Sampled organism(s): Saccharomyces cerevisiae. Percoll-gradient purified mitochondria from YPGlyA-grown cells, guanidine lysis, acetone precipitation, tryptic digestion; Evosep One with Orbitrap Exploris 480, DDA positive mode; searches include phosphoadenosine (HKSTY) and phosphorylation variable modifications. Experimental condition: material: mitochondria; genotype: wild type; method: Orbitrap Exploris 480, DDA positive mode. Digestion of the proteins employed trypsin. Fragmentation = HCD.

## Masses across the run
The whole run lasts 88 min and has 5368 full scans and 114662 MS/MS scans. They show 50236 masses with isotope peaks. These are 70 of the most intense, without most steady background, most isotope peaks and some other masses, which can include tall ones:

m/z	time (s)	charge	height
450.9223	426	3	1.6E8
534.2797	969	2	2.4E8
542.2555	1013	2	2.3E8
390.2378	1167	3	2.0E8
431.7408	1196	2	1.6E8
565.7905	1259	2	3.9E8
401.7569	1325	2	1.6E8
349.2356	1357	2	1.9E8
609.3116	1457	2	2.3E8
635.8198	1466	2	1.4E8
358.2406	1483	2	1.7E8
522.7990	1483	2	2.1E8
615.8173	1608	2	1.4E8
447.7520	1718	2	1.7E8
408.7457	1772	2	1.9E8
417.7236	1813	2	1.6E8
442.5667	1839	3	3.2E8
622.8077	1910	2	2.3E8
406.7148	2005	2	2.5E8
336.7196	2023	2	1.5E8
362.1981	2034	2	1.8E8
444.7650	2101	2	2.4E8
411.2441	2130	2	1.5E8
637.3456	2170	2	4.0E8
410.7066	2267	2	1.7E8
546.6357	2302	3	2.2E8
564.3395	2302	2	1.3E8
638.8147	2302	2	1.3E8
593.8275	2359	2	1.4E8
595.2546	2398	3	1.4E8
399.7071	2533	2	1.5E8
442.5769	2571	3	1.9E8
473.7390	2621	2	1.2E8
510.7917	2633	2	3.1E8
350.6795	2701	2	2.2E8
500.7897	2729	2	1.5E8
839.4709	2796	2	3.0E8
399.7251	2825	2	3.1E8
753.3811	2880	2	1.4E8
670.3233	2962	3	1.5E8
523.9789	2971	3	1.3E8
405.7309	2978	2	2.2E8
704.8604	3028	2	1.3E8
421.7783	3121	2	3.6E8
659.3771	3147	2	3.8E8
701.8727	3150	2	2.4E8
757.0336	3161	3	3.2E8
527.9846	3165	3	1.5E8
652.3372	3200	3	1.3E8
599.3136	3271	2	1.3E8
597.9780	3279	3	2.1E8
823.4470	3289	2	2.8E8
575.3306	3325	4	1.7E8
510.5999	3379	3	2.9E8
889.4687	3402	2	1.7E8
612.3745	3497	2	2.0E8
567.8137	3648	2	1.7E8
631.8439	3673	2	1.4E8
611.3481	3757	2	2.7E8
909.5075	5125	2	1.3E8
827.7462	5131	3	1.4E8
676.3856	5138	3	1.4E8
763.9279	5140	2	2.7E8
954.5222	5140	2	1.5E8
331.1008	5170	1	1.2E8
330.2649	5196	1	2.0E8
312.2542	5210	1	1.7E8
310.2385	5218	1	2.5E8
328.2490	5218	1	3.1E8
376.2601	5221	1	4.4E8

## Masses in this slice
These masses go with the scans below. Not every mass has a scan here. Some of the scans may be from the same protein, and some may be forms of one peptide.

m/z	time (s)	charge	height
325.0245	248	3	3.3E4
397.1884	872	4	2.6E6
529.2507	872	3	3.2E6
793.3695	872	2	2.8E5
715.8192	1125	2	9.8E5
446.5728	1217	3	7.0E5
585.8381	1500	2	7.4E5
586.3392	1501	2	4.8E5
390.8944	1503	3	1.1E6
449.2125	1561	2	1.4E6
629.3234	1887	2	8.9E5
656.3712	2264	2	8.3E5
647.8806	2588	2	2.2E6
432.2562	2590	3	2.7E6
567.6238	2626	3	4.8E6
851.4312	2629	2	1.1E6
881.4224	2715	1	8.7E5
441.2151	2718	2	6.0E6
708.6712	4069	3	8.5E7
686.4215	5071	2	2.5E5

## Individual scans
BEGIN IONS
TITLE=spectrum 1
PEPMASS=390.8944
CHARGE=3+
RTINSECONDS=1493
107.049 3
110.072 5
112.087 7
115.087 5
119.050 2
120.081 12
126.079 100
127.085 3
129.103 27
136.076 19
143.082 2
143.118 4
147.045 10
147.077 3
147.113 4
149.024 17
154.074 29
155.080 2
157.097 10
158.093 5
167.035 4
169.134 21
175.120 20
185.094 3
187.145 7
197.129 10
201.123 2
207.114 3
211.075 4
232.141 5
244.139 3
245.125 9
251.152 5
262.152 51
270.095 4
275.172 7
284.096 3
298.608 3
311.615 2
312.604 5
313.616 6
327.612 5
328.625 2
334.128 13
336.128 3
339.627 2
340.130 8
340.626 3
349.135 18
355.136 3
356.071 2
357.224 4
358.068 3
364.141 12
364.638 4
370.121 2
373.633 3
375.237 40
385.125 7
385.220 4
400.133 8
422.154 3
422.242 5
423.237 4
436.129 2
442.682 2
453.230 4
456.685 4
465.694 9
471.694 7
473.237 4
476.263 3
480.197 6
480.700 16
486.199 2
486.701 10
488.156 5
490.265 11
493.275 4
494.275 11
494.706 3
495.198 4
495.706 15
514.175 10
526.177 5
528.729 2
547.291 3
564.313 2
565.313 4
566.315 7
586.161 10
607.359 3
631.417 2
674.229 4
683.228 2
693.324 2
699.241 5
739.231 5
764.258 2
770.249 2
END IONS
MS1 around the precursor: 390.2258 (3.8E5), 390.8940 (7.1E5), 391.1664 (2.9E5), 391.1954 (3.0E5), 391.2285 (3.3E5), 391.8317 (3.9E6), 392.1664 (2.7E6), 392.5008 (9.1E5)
Candidate: IHTAAIAAFKQ [0.99]
Fragment matches: H immonium 110.07, F immonium 120.08, b2²⁺ 126.08, y1 147.08, b2 251.15, y2 275.17, prec-NH3³⁺ 385.22, y3 422.24, b4 423.24, b5-H2O 476.26, y4 493.28, b5 494.28, y5-NH3 547.29, y5 564.31, b6 607.36

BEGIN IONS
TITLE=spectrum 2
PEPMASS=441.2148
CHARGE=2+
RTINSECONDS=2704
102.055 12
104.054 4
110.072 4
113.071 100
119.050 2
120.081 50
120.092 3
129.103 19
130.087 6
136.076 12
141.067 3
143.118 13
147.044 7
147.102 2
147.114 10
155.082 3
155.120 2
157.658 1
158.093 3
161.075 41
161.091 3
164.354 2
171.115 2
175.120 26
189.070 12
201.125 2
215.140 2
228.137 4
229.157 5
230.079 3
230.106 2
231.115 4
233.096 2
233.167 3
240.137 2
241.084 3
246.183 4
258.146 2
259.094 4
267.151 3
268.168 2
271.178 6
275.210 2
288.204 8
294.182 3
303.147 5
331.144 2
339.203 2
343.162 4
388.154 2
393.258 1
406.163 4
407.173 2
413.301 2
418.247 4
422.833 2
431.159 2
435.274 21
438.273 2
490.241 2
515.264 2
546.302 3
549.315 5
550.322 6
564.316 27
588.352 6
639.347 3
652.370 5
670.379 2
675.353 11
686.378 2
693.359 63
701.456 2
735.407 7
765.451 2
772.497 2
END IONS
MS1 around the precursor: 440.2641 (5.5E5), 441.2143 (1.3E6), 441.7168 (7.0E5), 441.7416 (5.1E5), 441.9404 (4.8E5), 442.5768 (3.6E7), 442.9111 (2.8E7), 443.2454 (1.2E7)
Candidate: GMEEFLR [0.99]
Fragment matches: E immonium 102.06, M immonium 104.05, F immonium 120.08, y1-NH3 158.09, a2 161.08, y1 175.12, b2 189.07, int. EE-H2O 241.08, int. EE 259.09, y2-NH3 271.18, y2 288.20, int. EEF-H2O 388.15, int. EEF 406.16, y3-NH3 418.25, y3 435.27, y4-H2O 546.30, y4 564.32, y5-H2O 675.35, y5 693.36

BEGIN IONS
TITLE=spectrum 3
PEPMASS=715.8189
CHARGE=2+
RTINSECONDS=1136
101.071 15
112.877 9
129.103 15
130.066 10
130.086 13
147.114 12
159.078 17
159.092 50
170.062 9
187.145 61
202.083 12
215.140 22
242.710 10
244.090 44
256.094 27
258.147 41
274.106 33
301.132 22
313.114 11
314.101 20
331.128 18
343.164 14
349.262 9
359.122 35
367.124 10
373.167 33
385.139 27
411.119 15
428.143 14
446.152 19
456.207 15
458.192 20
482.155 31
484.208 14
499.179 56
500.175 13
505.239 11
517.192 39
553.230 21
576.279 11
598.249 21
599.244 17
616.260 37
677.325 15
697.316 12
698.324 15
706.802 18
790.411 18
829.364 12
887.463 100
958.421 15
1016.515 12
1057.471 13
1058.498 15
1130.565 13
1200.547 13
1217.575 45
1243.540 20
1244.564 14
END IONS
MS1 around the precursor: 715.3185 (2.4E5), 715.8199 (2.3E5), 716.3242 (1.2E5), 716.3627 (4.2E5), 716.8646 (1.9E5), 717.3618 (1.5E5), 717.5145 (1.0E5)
Candidate: WGEVEDTHDVDK as its M+1 isotope [0.85]
Fragment matches: y1-H2O 129.10, y1-NH3 130.09, y1 147.11, W immonium 159.09, y6-NH3 697.32, y6-NH3 isotope 698.32, prec-NH3²⁺ 706.80, y7 829.36, y8 958.42, y9 1057.47, y11 1243.54

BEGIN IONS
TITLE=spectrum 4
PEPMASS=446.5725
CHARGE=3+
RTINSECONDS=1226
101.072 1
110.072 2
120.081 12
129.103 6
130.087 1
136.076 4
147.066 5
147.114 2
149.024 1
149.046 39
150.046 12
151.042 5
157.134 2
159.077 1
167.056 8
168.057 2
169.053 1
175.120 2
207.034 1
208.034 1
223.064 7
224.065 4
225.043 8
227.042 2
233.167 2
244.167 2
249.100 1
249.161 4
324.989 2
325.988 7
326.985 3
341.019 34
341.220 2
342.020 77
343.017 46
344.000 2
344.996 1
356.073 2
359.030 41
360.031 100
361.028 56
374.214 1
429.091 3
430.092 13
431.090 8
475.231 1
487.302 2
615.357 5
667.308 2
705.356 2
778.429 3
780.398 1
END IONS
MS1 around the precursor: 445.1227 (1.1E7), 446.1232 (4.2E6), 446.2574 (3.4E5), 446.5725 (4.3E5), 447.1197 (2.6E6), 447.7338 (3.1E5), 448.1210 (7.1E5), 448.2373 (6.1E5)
Candidate: FLKPM[+15.9949]MATASPK [0.75]; alternatively FLKPMM[+15.9949]ATASPK [0.10]
Localization is not certain.
Fragment matches, taking the likeliest candidate: F immonium 120.08, y1-H2O 129.10, y1-NH3 130.09, y1 147.11, a2 233.17, y2 244.17, y9²⁺ 475.23, y7 705.36

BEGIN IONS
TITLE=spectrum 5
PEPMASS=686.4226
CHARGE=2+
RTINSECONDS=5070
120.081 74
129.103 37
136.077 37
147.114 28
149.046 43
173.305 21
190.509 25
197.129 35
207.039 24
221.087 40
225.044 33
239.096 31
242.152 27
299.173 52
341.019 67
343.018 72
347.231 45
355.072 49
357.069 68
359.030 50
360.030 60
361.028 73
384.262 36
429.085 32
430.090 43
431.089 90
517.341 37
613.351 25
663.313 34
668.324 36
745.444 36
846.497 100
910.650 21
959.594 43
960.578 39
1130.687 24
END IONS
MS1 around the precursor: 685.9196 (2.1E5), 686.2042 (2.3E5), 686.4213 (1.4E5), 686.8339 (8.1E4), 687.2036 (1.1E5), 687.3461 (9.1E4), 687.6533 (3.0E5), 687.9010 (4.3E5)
Candidate: unknown

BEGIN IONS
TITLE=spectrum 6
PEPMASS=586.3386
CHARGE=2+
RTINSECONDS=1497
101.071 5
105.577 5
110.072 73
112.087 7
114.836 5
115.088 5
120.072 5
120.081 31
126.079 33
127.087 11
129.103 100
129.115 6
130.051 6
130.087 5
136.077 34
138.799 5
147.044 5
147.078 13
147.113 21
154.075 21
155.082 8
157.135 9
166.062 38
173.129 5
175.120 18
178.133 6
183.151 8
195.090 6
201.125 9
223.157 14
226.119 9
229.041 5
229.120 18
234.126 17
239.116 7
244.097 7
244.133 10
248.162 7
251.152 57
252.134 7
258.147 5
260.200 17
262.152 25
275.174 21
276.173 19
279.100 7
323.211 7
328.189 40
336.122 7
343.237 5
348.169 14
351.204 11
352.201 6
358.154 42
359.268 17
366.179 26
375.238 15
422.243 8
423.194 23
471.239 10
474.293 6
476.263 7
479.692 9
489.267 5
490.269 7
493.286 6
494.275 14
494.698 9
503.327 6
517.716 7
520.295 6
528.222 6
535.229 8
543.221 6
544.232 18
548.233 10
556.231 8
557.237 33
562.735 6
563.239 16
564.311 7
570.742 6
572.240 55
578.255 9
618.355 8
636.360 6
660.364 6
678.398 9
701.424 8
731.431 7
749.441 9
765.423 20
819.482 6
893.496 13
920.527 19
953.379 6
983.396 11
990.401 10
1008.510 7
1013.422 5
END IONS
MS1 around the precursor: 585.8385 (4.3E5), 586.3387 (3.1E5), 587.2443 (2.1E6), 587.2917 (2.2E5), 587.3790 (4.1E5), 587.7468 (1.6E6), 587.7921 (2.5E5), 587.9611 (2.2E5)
Candidate: IHTAAIAAFKQ as its M+1 isotope [0.99]
Fragment matches: Q immonium 101.07, H immonium 110.07, F immonium 120.08, y1-NH3 130.05, y1 147.08, a2 223.16, int. TAA-H2O 226.12, int. TAA 244.13, b2 251.15, y2-NH3 258.15, y2 275.17, b3 352.20, y3 422.24, b5-H2O 476.26, y4 493.29, b5 494.28, y10-H2O²⁺ 520.30, y5 564.31, b7 678.40, b8-H2O 731.43, b8 749.44, y8 819.48, y9 920.53

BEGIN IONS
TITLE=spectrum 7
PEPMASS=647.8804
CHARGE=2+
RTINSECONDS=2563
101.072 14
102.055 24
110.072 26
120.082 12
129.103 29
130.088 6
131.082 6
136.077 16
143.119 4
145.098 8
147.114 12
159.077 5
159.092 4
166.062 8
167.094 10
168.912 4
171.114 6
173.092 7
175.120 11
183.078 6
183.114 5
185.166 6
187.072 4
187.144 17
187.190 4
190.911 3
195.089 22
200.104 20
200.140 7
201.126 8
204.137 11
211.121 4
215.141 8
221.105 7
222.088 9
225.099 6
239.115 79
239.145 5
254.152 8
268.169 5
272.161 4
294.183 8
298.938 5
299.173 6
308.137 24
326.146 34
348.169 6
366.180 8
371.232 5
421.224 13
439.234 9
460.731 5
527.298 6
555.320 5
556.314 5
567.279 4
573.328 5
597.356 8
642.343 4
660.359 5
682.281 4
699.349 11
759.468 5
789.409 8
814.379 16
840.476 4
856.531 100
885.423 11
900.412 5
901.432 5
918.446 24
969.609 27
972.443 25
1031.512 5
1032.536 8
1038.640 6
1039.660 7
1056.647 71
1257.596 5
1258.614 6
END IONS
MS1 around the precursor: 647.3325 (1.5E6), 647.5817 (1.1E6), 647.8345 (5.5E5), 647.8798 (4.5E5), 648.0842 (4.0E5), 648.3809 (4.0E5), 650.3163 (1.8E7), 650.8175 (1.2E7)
Candidate: THSLPLTSLVAR [0.99]
Fragment matches: H immonium 110.07, int. VA-CO 143.12, int. VA 171.11, y1 175.12, int. SL-H2O 183.11, int. LT-CO 187.14, int. SL 201.13, a2 211.12, int. LT 215.14, b2-H2O 221.11, int. HS 225.10, b2 239.12, b3-H2O 308.14, b3 326.15, y7-H2O²⁺ 371.23, b4-H2O 421.22, b4 439.23, y11²⁺ 597.36, y7 759.47, y8 856.53, y9 969.61, y10-H2O 1038.64, y10 1056.65
Probable second peptide in the scan: KEITTSEEIAQVATISANGDSHVGK (4+, m/z 647.08): y1 147.11, y2 204.14, y5 527.30, b5 573.33, b6 660.36, y7 699.35, b8 918.45

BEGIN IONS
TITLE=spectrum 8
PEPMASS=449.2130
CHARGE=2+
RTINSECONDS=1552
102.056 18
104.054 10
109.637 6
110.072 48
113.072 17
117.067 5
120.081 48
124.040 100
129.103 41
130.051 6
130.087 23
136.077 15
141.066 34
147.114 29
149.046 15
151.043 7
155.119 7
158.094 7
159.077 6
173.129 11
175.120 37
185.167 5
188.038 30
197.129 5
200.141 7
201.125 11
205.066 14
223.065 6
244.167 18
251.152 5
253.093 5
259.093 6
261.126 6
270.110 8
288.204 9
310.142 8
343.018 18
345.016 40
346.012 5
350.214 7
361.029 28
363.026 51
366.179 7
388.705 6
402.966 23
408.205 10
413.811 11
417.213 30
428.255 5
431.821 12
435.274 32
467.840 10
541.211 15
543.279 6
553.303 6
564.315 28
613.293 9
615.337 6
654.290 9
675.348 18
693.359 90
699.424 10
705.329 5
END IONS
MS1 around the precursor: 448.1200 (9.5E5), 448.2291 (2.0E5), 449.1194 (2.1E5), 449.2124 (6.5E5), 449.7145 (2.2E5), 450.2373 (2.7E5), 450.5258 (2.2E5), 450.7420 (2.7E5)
Relative to scan 2, the neutral mass is about 16.00 Da heavier. The peaks in common include that scan's y1, y2, y3, y4 and y5. Moved by the same mass: scan 2's b2 to 205.07.
Candidate: GM[+15.9949]EEFLR [0.99]
Fragment matches: E immonium 102.06, M immonium 104.05, F immonium 120.08, b2-CH4SO 141.07, y1-NH3 158.09, y1 175.12, b2 205.07, b3-CH4SO 270.11, y2 288.20, prec-CH4SO²⁺ 417.21, y3 435.27, y4 564.32, y5-H2O 675.35, y5 693.36

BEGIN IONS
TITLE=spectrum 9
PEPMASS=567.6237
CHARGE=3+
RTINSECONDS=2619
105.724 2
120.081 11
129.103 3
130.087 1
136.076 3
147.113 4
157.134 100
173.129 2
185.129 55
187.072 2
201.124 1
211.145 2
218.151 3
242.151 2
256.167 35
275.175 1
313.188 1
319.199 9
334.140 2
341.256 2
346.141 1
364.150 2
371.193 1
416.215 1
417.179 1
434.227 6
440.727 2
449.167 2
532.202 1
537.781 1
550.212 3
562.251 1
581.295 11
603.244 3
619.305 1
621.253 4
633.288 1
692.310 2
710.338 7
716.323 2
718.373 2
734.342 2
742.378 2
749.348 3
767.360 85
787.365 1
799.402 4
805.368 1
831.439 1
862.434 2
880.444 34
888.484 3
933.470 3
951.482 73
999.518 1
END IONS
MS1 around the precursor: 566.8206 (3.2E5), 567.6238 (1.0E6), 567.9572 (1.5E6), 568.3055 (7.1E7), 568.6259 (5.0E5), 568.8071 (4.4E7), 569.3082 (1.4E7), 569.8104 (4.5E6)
Candidate: LSSSYFQGIVDDNKK [0.90]
Fragment matches: F immonium 120.08, y1-H2O 129.10, y1-NH3 130.09, Y immonium 136.08, y1 147.11, a2 173.13, b2 201.12, y5 619.31, y6 718.37, y8 888.48, y9-NH3 999.52

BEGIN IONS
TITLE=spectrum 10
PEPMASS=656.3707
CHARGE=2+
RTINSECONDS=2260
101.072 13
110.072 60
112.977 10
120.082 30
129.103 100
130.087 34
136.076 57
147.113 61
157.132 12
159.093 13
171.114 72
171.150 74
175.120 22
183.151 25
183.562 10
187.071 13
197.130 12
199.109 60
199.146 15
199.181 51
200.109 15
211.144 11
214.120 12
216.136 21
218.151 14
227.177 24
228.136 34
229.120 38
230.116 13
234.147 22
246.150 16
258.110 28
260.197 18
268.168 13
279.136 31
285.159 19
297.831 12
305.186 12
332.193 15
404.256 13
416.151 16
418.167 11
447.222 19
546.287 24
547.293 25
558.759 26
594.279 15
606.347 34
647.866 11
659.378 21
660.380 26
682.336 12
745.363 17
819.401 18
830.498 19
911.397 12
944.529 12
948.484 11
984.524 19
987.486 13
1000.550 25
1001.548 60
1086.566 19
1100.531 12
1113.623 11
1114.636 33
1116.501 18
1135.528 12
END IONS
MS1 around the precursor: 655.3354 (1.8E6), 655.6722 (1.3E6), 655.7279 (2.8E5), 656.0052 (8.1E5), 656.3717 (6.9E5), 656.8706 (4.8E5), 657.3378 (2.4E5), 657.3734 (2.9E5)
Candidate: TPLGNGIIVDNAK [0.99]
Fragment matches: y1-H2O 129.10, y1-NH3 130.09, y1 147.11, a2 171.11, b2 199.11, y2 218.15, int. PLG 268.17, int. LGN 285.16, y3 332.19, y4 447.22, y5 546.29, prec-NH3²⁺ 647.87, y6 659.38, y10 1000.55, y11 1113.62

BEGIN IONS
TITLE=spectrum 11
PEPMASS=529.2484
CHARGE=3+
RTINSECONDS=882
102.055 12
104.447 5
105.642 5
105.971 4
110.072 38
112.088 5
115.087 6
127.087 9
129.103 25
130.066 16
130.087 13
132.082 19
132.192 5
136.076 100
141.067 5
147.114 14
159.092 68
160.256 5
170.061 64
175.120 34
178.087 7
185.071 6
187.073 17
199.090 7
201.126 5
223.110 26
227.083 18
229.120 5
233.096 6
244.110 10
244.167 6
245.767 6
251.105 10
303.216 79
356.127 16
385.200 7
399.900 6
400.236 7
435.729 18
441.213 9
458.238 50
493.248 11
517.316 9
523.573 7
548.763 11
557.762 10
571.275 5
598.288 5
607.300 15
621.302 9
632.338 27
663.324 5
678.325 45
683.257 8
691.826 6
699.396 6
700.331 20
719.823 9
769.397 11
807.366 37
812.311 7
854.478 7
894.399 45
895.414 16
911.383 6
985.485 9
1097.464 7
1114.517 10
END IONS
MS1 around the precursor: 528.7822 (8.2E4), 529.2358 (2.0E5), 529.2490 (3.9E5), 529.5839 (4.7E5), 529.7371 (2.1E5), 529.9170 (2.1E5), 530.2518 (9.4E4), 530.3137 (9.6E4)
Candidate: WGEVEDTHDVDKR [0.99]
Fragment matches: E immonium 102.06, H immonium 110.07, R-NH3 immonium 112.09, W immonium 159.09, y1 175.12, b2 244.11, y2 303.22, y6²⁺ 385.20, y3-H2O 400.24, y7²⁺ 435.73, y8²⁺ 493.25, y4 517.32, prec-NH3³⁺ 523.57, y9-H2O²⁺ 548.76, y9²⁺ 557.76, y10-H2O²⁺ 598.29, y10²⁺ 607.30, y5 632.34, y12-NH3²⁺ 691.83, y12²⁺ 700.33, y6 769.40, y8 985.49, y9 1114.52

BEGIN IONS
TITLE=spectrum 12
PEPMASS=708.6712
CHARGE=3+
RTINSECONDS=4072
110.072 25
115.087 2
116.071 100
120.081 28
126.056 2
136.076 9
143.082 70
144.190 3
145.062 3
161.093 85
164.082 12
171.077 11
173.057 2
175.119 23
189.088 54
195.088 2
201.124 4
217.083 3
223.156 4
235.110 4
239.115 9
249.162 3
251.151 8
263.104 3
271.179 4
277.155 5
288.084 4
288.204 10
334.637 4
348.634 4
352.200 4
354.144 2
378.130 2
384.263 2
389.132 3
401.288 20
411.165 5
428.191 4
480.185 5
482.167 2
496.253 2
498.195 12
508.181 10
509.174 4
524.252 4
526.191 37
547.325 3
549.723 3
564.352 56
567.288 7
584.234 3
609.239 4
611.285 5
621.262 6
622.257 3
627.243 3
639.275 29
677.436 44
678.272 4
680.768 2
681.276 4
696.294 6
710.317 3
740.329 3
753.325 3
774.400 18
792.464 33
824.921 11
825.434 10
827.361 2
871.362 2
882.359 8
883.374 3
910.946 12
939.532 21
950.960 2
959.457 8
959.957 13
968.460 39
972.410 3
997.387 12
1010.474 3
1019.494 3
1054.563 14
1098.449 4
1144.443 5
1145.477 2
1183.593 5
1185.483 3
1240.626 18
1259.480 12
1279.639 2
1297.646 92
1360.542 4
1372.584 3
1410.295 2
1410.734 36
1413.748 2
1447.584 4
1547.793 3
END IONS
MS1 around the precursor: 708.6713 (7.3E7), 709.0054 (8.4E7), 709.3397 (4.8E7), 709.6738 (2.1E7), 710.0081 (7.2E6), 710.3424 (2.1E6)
Candidate: no confident match

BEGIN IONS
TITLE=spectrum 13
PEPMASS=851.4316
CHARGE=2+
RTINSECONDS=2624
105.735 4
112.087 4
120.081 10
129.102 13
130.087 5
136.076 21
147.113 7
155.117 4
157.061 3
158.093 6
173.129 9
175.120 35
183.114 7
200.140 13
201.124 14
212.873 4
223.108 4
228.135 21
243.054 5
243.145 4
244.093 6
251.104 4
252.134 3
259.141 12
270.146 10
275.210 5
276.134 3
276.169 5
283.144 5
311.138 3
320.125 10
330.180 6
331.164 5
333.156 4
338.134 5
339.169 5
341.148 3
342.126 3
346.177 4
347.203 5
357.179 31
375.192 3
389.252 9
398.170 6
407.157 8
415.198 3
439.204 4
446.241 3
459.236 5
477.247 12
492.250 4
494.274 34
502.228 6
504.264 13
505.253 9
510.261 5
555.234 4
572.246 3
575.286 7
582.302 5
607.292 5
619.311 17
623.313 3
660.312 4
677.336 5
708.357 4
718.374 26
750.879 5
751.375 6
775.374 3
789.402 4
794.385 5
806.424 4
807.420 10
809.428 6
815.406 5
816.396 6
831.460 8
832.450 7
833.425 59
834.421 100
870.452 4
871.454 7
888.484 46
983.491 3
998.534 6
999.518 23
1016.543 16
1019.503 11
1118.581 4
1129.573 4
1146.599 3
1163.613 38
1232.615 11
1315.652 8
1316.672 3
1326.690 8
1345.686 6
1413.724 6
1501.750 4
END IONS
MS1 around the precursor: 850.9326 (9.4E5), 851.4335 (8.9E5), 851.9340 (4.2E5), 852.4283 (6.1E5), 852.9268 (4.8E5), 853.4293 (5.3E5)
Candidate: LSSSYFQGIVDDNKK as its M+1 isotope [0.99]
Fragment matches: F immonium 120.08, y1-H2O 129.10, y1-NH3 130.09, Y immonium 136.08, y1 147.11, a2 173.13, b2-H2O 183.11, b2 201.12, b3-H2O 270.15, y2 275.21, int. SSY-H2O 320.13, int. FQG 333.16, int. SSY 338.13, b4-H2O 357.18, b4 375.19, y3 389.25, int. YFQ 439.20, int. FQGI 446.24, y10²⁺ 582.30, y5 619.31, y6 718.37, y13²⁺ 750.88, y13²⁺ isotope 751.38, y14²⁺ 794.39, y7 831.46, y8-NH3 871.45, y8 888.48, b9 983.49, y9-H2O 998.53, y9-NH3 999.52, y9 1016.54, y10-NH3 1146.60, y10 1163.61, y11 1326.69, y12 1413.72

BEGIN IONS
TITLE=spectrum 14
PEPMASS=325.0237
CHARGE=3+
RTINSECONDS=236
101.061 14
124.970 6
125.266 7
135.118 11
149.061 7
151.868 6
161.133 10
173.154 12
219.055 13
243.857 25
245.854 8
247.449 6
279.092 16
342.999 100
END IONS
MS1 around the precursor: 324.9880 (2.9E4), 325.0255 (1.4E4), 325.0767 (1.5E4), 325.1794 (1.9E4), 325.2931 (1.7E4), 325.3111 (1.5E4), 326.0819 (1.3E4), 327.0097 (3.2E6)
Candidate: none found

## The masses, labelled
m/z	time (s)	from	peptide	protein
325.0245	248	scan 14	unassigned	-
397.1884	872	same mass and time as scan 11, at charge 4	WGEVEDTHDVDKR	ATP12
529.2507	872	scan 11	WGEVEDTHDVDKR	ATP12
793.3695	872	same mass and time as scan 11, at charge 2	WGEVEDTHDVDKR	ATP12
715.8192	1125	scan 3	WGEVEDTHDVDK as its M+1 isotope	ATP12
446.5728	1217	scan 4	FLKPM[+15.9949]MATASPK (site uncertain)	ATP10
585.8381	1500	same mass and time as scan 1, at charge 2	IHTAAIAAFKQ	ATP12
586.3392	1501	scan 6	IHTAAIAAFKQ as its M+1 isotope	ATP12
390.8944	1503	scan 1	IHTAAIAAFKQ	ATP12
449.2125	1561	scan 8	GM[+15.9949]EEFLR	ATP12
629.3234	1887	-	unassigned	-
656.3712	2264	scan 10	TPLGNGIIVDNAK	ATP12
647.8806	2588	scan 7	THSLPLTSLVAR	ATP12
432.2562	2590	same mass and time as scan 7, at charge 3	THSLPLTSLVAR	ATP12
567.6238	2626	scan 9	LSSSYFQGIVDDNKK	ATP10
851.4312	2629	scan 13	LSSSYFQGIVDDNKK as its M+1 isotope	ATP10
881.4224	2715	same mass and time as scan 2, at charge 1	GMEEFLR	ATP12
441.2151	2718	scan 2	GMEEFLR	ATP12
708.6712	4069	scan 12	unassigned	-
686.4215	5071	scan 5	unassigned	-

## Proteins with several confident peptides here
- Scans 1, 2, 3, 6, 7, 8, 10 and 11: 6 peptides of Protein ATP12, mitochondrial (ATP12, P22135). These scans cover residues 80-92, 113-124, 191-197, 297-309 and 315-325 of its 325 residues.
- Scans 4, 9 and 13: 2 peptides of Mitochondrial ATPase complex subunit ATP10 (ATP10, P18496). These scans cover residues 22-33 and 154-168 of its 279 residues.